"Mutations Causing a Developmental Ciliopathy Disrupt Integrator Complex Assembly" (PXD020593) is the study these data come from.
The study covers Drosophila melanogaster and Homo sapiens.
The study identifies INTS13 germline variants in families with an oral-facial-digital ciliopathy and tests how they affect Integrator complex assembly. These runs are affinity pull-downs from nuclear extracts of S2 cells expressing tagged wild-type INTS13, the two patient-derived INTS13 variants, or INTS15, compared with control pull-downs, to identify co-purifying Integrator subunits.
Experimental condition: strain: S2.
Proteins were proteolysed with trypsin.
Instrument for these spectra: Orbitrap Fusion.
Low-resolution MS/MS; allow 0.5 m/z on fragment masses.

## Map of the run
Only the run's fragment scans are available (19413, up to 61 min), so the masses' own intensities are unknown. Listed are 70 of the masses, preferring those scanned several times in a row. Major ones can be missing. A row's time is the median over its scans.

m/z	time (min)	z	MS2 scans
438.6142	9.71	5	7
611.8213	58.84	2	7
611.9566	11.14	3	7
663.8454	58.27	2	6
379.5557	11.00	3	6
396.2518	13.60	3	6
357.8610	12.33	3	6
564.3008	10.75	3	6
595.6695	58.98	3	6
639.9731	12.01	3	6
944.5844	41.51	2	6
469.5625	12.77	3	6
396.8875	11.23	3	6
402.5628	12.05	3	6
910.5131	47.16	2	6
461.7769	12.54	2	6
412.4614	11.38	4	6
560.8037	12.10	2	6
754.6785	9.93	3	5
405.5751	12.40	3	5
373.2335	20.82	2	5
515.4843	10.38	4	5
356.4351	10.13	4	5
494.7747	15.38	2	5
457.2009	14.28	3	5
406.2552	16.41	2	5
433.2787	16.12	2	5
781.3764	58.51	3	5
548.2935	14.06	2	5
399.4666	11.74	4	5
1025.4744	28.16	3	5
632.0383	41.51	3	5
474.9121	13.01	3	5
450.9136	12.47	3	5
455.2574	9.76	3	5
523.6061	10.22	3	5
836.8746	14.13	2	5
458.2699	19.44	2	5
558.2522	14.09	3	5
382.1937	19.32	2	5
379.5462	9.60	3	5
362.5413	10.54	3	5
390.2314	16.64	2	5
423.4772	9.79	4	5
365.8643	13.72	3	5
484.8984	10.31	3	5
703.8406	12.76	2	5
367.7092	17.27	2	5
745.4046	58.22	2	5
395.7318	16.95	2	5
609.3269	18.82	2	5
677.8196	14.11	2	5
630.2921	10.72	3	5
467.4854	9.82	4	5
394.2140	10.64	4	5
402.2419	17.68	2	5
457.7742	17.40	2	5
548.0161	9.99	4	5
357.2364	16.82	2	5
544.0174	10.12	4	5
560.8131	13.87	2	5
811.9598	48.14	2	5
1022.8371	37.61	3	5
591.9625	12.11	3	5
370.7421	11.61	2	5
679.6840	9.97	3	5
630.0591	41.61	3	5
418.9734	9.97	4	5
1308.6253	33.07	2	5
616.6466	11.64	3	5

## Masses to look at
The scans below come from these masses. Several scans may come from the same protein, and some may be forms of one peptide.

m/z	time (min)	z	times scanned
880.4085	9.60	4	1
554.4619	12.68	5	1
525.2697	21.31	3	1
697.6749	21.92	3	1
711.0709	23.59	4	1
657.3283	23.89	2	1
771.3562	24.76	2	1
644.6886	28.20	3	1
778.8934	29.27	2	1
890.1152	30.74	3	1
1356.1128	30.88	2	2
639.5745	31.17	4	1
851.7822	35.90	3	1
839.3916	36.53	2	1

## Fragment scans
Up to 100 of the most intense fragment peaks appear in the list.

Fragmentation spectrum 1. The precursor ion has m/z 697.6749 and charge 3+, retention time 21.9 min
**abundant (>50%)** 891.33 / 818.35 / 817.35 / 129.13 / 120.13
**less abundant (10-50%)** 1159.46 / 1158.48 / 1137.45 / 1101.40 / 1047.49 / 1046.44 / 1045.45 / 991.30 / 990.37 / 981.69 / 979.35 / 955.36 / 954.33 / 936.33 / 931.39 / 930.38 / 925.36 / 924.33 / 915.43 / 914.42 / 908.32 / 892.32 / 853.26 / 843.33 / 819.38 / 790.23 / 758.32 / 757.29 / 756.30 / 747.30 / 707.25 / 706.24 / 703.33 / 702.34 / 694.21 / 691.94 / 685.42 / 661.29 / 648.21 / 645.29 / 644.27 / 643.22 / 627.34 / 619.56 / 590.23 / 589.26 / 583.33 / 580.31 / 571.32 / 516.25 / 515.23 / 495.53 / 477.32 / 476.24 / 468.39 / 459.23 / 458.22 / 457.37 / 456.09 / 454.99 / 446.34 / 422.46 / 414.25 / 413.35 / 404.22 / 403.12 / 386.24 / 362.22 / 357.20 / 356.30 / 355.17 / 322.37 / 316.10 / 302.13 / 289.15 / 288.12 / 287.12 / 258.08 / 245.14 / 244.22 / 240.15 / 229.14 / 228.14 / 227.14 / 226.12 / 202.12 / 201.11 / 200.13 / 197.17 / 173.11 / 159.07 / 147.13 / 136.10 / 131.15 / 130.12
Labelled peaks: 147.13: y1 +K, 244.22: y2 +P, 661.29: y5 +C(+57.02)KE, 790.23: y6 +E, 891.33: y7 +T, 990.37: y8 +V, 1137.45: y9 +F, 925.36: y15^2, 706.24: b6, 853.26: b7 +F, 954.33: b8 +T, 1101.40: b9 +F, 924.33: b15^2, 936.33: b8-18, 120.13: immonium F, 136.10: immonium Y, 707.25: b6 iso1, 892.32: y7 iso1, 955.36: b8 iso1, 991.30: y8 iso1
Potential peptides: {"KIGDEYFTFVTEC(+57.02)KEPK": 0.99}

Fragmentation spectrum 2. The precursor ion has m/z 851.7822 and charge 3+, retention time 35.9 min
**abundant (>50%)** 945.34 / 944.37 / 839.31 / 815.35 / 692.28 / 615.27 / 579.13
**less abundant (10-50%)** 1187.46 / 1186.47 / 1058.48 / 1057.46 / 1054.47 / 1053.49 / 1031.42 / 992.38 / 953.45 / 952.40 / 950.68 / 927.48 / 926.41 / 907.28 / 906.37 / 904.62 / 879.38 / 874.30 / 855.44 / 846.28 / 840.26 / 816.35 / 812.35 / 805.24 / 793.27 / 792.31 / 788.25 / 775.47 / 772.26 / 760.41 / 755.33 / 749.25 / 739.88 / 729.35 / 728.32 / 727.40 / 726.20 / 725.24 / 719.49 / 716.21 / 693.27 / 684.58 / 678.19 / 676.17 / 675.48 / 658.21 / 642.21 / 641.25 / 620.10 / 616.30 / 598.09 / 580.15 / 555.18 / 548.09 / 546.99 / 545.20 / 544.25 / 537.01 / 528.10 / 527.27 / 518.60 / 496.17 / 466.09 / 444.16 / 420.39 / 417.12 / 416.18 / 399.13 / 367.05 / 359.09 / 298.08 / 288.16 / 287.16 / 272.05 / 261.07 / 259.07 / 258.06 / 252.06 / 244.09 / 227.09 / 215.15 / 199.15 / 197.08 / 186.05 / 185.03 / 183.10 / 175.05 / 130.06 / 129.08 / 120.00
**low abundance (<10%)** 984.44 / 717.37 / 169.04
Labelled peaks: 175.05: y1 +R, 288.16: y2 +I, 416.18: y3 +Q, 544.25: y4 +Q, 615.27: y5 +A, 728.32: y6 +L, 815.35: y7 +S, 944.37: y8 +E, 1057.46: y9 +I, 1186.47: y10 +E, 658.21: y11^2 +E, 252.06: b2 +NH, 367.05: b3 +D, 466.09: b4 +V, 579.13: b5 +L, 692.28: b6 +I, 839.31: b7 +F, 952.40: b8 +L, 1053.49: b9 +T, 749.25: b13^2, 805.24: b14^2 +I, 399.13: y3-17, 926.41: y8-18, 527.27: b9^2 or y4-17, 120.00: immonium F, 417.12: y3 iso1, 580.15: b5 iso1, 616.30: y5 iso1, 693.27: b6 iso1, 816.35: y7 iso1, 840.26: b7 iso1, 945.34: y8 iso1, 953.45: b8 iso1, 1054.47: b9 iso1, 1058.48: y9 iso1, 1187.46: y10 iso1
Potential peptides: {"NHDVLIFLTGQEEIESLAQQIR": 0.99}

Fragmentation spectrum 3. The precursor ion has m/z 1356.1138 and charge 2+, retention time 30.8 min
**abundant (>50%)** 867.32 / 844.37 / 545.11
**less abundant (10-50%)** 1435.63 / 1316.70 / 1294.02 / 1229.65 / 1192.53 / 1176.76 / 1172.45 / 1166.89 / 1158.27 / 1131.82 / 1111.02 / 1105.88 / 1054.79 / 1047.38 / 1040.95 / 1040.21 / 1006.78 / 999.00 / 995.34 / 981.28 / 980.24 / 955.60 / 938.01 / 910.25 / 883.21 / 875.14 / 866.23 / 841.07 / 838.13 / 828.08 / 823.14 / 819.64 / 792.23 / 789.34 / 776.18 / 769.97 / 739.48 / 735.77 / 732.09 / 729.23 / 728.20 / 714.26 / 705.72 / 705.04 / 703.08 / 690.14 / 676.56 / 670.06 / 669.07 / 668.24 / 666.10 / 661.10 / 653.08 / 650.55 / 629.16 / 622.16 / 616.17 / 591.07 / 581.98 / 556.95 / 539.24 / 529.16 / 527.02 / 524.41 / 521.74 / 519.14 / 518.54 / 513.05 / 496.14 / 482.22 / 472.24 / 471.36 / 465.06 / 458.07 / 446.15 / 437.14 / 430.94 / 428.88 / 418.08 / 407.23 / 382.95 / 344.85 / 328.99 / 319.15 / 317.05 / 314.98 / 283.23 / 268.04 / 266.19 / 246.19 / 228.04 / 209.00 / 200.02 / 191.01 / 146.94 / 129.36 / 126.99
Labelled peaks: 482.22: y3 +FC(+57.02)R, 668.24: y5 +GE, 866.23: y7 +PT, 980.24: y8 +N, 328.99: b3 +VND, 545.11: b5 +TD, 1158.27: b11, 317.05: y2-18, 527.02: b5-18, 844.37: b8-17, 616.17: a6, 776.18: a7
Potential peptides: {"VNDTDVC(+57.02)GSPLVNNVFNPTGEFC(+57.02)R": 0.90}

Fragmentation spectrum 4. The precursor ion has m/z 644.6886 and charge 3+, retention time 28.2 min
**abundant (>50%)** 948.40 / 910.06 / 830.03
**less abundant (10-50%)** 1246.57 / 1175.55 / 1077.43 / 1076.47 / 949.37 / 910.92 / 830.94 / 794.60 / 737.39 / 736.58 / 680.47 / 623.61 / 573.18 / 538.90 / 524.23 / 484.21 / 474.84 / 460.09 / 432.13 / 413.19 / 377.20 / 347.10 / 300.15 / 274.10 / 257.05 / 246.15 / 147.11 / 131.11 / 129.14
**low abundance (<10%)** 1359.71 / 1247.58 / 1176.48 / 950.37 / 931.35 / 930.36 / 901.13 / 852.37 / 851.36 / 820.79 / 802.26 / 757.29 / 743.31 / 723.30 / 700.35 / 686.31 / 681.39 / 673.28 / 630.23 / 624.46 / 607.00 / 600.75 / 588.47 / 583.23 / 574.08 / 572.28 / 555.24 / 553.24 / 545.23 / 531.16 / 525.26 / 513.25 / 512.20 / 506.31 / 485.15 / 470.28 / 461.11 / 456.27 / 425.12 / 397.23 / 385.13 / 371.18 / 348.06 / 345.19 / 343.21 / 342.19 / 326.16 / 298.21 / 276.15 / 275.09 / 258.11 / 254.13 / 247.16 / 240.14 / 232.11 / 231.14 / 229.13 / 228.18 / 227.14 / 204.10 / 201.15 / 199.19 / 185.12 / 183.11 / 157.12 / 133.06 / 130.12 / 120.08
Labelled peaks: 147.11: y1 +K, 276.15: y2 +E, 377.20: y3 +T, 524.23: y4 +F, 851.36: y7 +DLV, 948.40: y8 +P, 474.84: y8^2, 1076.47: y9 +K, 538.90: y9^2, 1175.55: y10 +V, 588.47: y10^2, 1246.57: y11 +A, 1359.71: y12 +I, 680.47: y12^2, 794.60: y14^2 +DI, 830.03: y15^2 +A, 910.06: y16^2 +C(+57.02), 274.10: b2 +IC(+57.02), 345.19: b3 +A, 460.09: b4 +D, 573.18: b5 +I, 686.31: b6 +I, 757.29: b7 +A, 129.14: y1-18, 555.24: b5-18, 246.15: a2, 432.13: a4, 484.21: b9-17^2 or b9-18^2, 623.61: y11^2 or y5, 736.58: y6 or y13^2, 120.08: immonium F, 461.11: b4 iso1, 525.26: y4 iso1, 574.08: b5 iso1, 949.37: y8 iso1, 1077.43: y9 iso1, 1176.48: y10 iso1, 1247.58: y11 iso1
Potential peptides: {"IC(+57.02)ADIIAVKPDLVFTEK": 0.99}

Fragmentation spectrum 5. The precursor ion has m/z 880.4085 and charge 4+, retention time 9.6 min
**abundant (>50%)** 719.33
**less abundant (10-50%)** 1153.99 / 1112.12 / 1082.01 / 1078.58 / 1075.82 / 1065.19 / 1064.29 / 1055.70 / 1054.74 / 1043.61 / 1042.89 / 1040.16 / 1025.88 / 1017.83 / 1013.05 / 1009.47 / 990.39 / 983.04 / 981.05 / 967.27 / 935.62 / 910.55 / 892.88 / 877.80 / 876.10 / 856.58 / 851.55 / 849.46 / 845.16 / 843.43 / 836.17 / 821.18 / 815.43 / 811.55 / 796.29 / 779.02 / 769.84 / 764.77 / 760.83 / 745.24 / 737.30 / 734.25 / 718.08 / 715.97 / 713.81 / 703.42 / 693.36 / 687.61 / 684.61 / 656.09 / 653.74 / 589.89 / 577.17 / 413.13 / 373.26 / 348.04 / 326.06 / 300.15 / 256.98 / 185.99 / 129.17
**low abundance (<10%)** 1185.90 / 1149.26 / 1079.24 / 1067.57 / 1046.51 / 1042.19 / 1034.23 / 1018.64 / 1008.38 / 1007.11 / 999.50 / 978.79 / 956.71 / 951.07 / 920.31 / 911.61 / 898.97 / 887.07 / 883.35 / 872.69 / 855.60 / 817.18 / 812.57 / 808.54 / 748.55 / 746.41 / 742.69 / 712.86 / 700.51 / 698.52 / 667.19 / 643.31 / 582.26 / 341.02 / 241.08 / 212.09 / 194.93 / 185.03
Labelled peaks: 348.04: y3 +SNK, 734.25: y8, 1149.26: y13, 341.02: b3 +RLA, 256.98: b5^2 +GD, 849.46: b15^2, 892.88: b16^2 +S, 719.33: b21^3, 742.69: b22^3 +A, 821.18: y9 or b14^2, 876.10: precursor-18^4
Potential peptides: {"RLAGDQTEEQKQQQGSAGGNAAGSAAEGSGSGNASNK": 0.98}

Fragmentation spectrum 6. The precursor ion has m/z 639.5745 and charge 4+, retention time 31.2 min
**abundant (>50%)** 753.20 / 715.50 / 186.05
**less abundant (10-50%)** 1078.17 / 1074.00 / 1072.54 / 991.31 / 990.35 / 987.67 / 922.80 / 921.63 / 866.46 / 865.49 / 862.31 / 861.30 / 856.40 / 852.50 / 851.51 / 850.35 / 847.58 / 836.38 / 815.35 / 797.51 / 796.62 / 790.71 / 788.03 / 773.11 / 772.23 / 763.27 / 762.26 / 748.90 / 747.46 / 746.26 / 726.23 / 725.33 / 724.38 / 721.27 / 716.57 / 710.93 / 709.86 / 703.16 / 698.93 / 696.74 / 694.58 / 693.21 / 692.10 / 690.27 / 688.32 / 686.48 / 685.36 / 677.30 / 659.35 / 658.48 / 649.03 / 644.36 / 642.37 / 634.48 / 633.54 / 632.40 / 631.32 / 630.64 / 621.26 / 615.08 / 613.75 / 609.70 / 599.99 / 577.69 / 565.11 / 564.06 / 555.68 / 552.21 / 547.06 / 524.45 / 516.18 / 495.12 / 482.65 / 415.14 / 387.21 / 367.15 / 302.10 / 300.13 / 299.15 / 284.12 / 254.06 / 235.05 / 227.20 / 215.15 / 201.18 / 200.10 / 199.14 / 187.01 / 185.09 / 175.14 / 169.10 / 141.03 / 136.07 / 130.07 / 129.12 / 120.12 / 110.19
Labelled peaks: 175.14: y1 +R, 387.21: y3 +LV, 516.18: y4 +E, 631.32: y5 +D, 762.26: y6 +M, 861.30: y7 +V, 990.35: y8 +E, 796.62: y13^2, 865.49: y14^2 +H, 987.67: y16^2 +ML, 1072.54: y18^2 +GL, 186.05: b2 +AN, 299.15: b3 +L, 642.37: b17^3, 753.20: y12^2 or y19^3, 136.07: immonium Y, 763.27: y6 iso1, 991.31: y8 iso1
Potential peptides: {"ANLLGLMLHSTYNHEVMDELVR": 0.99}

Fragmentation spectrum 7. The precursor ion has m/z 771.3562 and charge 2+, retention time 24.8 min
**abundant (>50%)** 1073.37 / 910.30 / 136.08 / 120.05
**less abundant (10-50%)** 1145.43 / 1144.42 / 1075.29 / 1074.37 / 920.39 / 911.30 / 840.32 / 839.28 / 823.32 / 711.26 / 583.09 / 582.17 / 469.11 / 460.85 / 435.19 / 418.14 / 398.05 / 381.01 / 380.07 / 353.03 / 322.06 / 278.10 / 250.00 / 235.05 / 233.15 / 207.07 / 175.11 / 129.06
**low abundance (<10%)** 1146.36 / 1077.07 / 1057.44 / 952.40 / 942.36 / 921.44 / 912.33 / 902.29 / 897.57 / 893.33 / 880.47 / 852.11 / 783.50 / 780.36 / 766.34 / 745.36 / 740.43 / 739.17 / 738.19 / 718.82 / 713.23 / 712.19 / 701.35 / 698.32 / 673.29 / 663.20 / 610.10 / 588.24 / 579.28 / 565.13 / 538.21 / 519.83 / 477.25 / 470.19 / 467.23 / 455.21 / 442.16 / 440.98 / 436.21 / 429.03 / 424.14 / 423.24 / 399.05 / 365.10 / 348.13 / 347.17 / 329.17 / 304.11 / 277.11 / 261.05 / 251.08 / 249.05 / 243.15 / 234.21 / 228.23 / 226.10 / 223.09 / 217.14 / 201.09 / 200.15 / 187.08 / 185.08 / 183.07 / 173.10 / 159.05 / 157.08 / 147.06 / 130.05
Labelled peaks: 175.11: y1 +R, 435.19: y3 +PY, 582.17: y4 +F, 711.26: y5 +E, 839.28: y6 +Q, 910.30: y7 +A, 1073.37: y8 +Y, 1144.42: y9 +A, 235.05: b2 +FS, 398.05: b3 +Y, 469.11: b4 +A, 157.08: y1-18, 418.14: y3-17, 565.13: y4-17, 893.33: y7-17, 380.07: b3-18, 942.36: b8-18, 207.07: a2, 136.08: immonium Y, 399.05: b3 iso1, 436.21: y3 iso1, 583.09: y4 iso1, 712.19: y5 iso1, 840.32: y6 iso1, 911.30: y7 iso1, 1074.37: y8 iso1
Potential peptides: {"FSYAYAQEFPYR": 0.99}

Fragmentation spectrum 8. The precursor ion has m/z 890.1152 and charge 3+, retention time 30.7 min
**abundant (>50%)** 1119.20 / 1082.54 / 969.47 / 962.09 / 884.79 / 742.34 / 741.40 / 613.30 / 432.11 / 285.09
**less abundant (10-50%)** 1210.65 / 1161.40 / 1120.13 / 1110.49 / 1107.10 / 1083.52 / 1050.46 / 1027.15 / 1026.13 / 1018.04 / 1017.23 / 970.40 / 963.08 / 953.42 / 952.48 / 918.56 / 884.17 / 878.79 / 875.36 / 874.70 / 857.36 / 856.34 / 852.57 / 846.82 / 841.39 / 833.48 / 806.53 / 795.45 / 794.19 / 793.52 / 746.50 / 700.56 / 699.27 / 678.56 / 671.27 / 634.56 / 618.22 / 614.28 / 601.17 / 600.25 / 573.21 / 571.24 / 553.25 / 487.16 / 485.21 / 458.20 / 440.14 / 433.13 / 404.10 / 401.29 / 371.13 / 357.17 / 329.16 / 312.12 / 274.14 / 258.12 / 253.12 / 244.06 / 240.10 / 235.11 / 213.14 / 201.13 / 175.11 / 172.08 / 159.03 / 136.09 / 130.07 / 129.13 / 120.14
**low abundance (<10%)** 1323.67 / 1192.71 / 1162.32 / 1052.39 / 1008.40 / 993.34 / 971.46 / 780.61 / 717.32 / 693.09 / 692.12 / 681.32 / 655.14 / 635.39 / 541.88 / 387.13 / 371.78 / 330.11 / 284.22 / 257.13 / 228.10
Labelled peaks: 175.11: y1 +R, 401.29: y3 +LL, 201.13: y3^2, 613.30: y5 +PD, 741.40: y6 +K, 371.13: y6^2, 856.34: y7 +D, 969.47: y8 +L, 485.21: y8^2, 1082.54: y9 +I, 541.88: y9^2, 806.53: y13^2, 918.56: y15^2 +SH, 962.09: y16^2 +S, 1026.13: y17^2 +Q, 1119.20: y18^2 +W, 1192.71: y19^2 +F, 285.09: b3 +(+42.01)-AGN, 432.11: b4 +F, 618.22: b5 +W, 952.48: y8-17, 601.17: b5-17, 841.39: b14-18^2, 257.13: a3, 404.10: a4, 884.17: precursor-18^3, 120.14: immonium F, 159.03: immonium W, 433.13: b4 iso1, 614.28: y5 iso1, 857.36: y7 iso1, 970.40: y8 iso1, 1083.52: y9 iso1
Potential peptides: {"(+42.01)-AGNFWQSSHSQQWILDKPDLLR": 0.99}

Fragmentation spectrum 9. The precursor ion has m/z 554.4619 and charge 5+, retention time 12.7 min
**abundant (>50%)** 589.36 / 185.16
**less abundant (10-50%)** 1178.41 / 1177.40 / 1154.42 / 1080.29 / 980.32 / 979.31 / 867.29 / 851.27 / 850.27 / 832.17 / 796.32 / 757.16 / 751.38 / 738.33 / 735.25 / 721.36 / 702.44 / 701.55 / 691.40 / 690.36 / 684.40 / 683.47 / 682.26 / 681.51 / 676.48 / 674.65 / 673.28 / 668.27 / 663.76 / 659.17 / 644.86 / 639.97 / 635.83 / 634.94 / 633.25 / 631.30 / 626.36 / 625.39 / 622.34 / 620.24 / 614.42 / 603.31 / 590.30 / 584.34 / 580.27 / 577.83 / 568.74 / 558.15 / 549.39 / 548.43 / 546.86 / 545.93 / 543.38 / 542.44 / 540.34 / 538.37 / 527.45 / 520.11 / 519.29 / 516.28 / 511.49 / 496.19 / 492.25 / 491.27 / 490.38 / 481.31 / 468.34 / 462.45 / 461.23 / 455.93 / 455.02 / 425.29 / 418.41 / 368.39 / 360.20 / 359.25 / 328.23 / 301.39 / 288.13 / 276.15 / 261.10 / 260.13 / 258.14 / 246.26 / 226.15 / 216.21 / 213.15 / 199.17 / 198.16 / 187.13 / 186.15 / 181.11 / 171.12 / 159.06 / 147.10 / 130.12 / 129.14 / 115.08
Labelled peaks: 147.10: y1 +K, 276.15: y2 +E, 491.27: y4 +SK, 246.26: y4^2, 620.24: y5 +E, 735.25: y6 +D, 850.27: y7 +D, 979.31: y8 +E, 1177.40: y10 +PT, 589.36: y10^2, 213.15: b2 +VL, 568.74: b9^2, 626.36: b10^2 +D, 796.32: b13^2 +DPQ, 129.14: y1-18, 258.14: y2-18, 690.36: b6-18, 185.16: a2, 159.06: immonium W, 492.25: y4 iso1, 691.40: b6-18 iso1, 851.27: y7 iso1, 980.32: y8 iso1, 1178.41: y10 iso1
Potential peptides: {"VLTWAHYHKDDPQPTEDDESKEK": 0.99}

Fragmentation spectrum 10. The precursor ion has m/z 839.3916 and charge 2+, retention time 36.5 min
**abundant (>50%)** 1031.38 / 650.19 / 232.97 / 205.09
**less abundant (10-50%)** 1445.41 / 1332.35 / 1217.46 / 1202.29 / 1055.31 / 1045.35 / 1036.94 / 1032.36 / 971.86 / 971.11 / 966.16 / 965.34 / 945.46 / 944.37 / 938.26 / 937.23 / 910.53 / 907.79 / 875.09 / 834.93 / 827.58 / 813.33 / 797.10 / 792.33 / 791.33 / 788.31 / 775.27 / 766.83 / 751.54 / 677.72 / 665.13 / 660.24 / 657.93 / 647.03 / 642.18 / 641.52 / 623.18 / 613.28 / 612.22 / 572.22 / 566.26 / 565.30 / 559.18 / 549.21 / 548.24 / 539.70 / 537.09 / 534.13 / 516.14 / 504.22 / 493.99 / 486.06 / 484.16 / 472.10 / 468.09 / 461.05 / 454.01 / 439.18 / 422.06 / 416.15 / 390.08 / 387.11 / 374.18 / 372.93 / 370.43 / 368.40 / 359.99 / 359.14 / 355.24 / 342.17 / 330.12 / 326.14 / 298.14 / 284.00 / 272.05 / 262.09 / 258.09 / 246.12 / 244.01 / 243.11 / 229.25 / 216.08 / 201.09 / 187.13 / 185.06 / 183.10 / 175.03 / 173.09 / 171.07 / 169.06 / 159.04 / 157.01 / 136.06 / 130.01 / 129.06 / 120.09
Labelled peaks: 175.03: y1 +R, 262.09: y2 +S, 390.08: y3 +Q, 537.09: y4 +F, 650.19: y5 +L, 813.33: y6 +Y, 944.37: y7 +M, 1031.38: y8 +S, 516.14: y8^2, 1217.46: y9 +W, 1332.35: y10 +D, 232.97: b2 +TM, 461.05: b4 +LD, 647.03: b5 +W, 157.01: y1-18, 244.01: y2-18, 205.09: a2, 120.09: immonium F, 136.06: immonium Y, 159.04: immonium W, 945.46: y7 iso1, 1032.36: y8 iso1
Potential peptides: {"TMLDWSMYLFQSR": 0.99}

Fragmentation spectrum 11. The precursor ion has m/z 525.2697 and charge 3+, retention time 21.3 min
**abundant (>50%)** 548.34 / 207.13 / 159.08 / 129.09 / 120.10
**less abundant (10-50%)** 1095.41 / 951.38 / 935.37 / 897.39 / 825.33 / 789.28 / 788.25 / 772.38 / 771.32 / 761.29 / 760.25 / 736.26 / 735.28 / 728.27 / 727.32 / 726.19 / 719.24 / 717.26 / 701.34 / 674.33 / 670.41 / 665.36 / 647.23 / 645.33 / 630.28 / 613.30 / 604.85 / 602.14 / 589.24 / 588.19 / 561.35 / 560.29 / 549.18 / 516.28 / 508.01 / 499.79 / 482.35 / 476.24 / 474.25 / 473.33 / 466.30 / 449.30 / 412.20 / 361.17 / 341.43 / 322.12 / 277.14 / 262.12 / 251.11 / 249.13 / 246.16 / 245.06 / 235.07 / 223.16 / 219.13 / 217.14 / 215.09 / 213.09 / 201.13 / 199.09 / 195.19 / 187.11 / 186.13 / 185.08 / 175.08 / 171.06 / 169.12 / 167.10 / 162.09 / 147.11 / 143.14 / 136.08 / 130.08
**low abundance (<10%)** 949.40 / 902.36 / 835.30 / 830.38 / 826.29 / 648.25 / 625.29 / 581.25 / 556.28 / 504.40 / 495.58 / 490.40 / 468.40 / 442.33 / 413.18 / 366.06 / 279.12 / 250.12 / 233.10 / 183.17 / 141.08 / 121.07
Labelled peaks: 175.08: y1 +R, 322.12: y2 +F, 560.29: y4 +TH, 647.23: y5 +S, 760.25: y6 +L, 897.39: y7 +H, 449.30: y7^2, 499.79: y8^2 +T, 1095.41: y9 +P, 548.34: y9^2, 604.85: y10^2 +L, 670.41: y11^2 +M, 235.07: b2 +SF, 366.06: b3 +M, 508.01: b9^2, 217.14: b2-18, 207.13: a2, 120.10: immonium F, 648.25: y5 iso1, 761.29: y6 iso1
Potential peptides: {"SFMLPTHLSTHFR": 0.99}

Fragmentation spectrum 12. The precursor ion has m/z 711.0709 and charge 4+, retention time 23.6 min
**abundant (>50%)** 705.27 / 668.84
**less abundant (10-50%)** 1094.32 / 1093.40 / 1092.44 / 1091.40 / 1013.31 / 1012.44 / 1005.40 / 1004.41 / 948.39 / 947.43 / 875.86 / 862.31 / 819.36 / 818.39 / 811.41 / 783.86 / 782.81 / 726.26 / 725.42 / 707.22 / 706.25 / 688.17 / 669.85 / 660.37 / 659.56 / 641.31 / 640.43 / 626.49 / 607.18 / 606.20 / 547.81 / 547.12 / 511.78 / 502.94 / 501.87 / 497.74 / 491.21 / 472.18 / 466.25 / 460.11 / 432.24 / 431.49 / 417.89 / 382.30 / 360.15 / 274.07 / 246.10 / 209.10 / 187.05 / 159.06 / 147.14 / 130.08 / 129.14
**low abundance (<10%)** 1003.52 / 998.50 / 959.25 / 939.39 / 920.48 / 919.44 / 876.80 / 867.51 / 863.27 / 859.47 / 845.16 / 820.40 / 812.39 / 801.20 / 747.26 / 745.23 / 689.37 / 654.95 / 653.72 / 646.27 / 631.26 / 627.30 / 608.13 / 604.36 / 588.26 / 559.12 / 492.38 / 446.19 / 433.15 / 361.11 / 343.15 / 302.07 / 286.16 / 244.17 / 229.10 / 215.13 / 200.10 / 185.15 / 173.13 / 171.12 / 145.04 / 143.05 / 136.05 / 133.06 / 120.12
Labelled peaks: 147.14: y1 +K, 246.10: y2 +V, 360.15: y3 +N, 491.21: y4 +M, 606.20: y5 +D, 705.27: y6 +V, 818.39: y7 +I, 947.43: y8 +E, 1004.41: y9 +G, 1091.40: y10 +S, 209.10: b2 +HA, 382.30: b8^2, 862.31: b9 +V, 511.78: b10^2 +C(+57.02), 1093.40: b11 +A, 640.43: b12^2 +W, 668.84: b13^2 +G, 446.19: b13^3, 725.42: b14^2 +I, 782.81: b15^2 +D, 811.41: b16^2 +G, 875.86: b17^2 +E, 919.44: b18^2 +S, 1012.44: b20^2 +GE, 130.08: y1-17, 229.10: y2-17, 343.15: y3-17, 588.26: y5-18, 745.23: b8-18, 1003.52: b20-18^2, 159.06: immonium W, 492.38: y4 iso1, 607.18: y5 iso1, 819.36: y7 iso1, 863.27: b9 iso1, 1005.40: y9 iso1, 1092.44: y10 iso1, 1094.32: b11 iso1
Potential peptides: {"HASHTGDGVC(+57.02)AWGIDGESGEIVDMNVK": 0.99}

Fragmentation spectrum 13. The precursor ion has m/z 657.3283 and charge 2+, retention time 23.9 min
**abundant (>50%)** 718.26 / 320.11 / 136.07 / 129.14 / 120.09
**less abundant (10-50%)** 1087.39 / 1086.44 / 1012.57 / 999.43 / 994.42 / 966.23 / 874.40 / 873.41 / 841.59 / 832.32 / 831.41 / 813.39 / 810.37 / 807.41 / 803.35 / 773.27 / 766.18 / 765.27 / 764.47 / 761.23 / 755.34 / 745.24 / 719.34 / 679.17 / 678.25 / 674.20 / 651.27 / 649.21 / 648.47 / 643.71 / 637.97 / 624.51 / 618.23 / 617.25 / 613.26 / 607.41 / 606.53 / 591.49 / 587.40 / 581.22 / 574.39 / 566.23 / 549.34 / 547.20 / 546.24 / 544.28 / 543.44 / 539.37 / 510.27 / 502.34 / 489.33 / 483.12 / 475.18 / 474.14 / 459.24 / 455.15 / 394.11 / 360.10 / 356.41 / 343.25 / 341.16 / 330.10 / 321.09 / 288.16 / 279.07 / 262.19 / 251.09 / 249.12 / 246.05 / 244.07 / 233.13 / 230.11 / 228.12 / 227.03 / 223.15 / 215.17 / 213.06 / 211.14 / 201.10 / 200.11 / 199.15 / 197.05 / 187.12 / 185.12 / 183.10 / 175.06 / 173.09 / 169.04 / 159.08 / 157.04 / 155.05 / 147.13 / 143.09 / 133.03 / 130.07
Labelled peaks: 175.06: y1 +R, 288.16: y2 +I, 459.24: y4 +GN, 546.24: y5 +S, 617.25: y6 +A, 718.26: y7 +T, 831.41: y8 +I, 994.42: y9 +Y, 173.09: b2 +DG, 320.11: b3 +F, 483.12: b4 +Y, 157.04: y1-18, 813.39: y8-18, 155.05: b2-18, 455.15: a4, 648.47: precursor-18^2, 120.09: immonium F, 136.07: immonium Y, 547.20: y5 iso1, 618.23: y6 iso1, 719.34: y7 iso1, 832.32: y8 iso1
Potential peptides: {"DGFYITASGNIR": 0.99}

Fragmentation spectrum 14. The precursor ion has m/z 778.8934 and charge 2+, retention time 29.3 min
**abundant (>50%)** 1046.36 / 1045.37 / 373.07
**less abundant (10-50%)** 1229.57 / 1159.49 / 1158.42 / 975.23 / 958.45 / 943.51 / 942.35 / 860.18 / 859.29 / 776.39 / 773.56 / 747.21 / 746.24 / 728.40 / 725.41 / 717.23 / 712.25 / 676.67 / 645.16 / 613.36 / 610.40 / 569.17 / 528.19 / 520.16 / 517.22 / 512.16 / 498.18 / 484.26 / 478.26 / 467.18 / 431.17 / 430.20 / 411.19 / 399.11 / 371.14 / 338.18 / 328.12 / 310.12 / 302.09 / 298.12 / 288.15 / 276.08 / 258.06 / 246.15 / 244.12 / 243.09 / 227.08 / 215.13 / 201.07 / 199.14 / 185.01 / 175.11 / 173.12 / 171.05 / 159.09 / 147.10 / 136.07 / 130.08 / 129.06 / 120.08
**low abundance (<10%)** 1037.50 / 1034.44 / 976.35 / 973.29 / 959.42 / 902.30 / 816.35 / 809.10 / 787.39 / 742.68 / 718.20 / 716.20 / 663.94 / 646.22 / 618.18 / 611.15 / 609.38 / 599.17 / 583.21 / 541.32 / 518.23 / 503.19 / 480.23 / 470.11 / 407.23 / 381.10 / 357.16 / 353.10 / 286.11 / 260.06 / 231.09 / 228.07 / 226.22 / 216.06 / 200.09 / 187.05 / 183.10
Labelled peaks: 175.11: y1 +R, 498.18: y3 +YC(+57.02), 611.15: y4 +L, 712.25: y5 +T, 859.29: y6 +F, 958.45: y7 +V, 1045.37: y8 +S, 1158.42: y9 +I, 1229.57: y10 +A, 199.14: b2 +TP, 328.12: b3 +E, 399.11: b4 +A, 512.16: b5 +I, 599.17: b6 +S, 310.12: b3-18, 381.10: b4-18, 171.05: a2, 371.14: a4, 484.26: a5, 120.08: immonium F, 136.07: immonium Y, 860.18: y6 iso1, 959.42: y7 iso1, 1046.36: y8 iso1, 1159.49: y9 iso1
Potential peptides: {"TPEAISVFTLYC(+57.02)R": 0.99}

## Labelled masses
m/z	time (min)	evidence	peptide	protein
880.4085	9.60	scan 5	RLAGDQTEEQKQQQGSAGGNAAGSAAEGSGSGNASNK	betaCOP
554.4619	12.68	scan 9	VLTWAHYHKDDPQPTEDDESKEK	SkpA
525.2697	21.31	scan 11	SFMLPTHLSTHFR	M1BP
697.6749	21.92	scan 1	KIGDEYFTFVTEC(+57.02)KEPK	CCT3
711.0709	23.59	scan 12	HASHTGDGVC(+57.02)AWGIDGESGEIVDMNVK	CCT3
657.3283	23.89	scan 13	DGFYITASGNIR	ath
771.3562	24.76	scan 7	FSYAYAQEFPYR	CycC
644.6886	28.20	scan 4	IC(+57.02)ADIIAVKPDLVFTEK	CCT3
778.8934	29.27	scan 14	TPEAISVFTLYC(+57.02)R	betaCOP
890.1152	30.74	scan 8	(+42.01)-AGNFWQSSHSQQWILDKPDLLR	CycC
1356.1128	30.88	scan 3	VNDTDVC(+57.02)GSPLVNNVFNPTGEFC(+57.02)R	Cfp1
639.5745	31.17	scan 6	ANLLGLMLHSTYNHEVMDELVR	Cfp1
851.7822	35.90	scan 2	NHDVLIFLTGQEEIESLAQQIR	ath
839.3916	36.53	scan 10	TMLDWSMYLFQSR	RE36666p (Q9VMZ9)

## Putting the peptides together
- Scans 1, 4 and 12: 3 peptides of T-complex protein 1 subunit gamma (CCT3, P48605). These scans cover residues 280-296, 356-372 and 466-492 of its 544 residues.
- Scans 2 and 13: 2 peptides of ATP-dependent RNA helicase DHX33 (ath, Q9VL25). These scans cover residues 281-302 and 628-639 of its 694 residues.
- Scans 3 and 6: 2 peptides of CXXC-type zinc finger protein 1 (Cfp1, Q9W352). These scans cover residues 454-477 and 526-547 of its 663 residues.
- Scans 5 and 14: 2 peptides of Coatomer subunit beta (betaCOP, P45437). These scans cover residues 491-527 and 636-648 of its 964 residues.
- Scans 7 and 8: 2 peptides of Cyclin-C (CycC, P25008). These scans cover residues 2-23 and 120-131 of its 267 residues.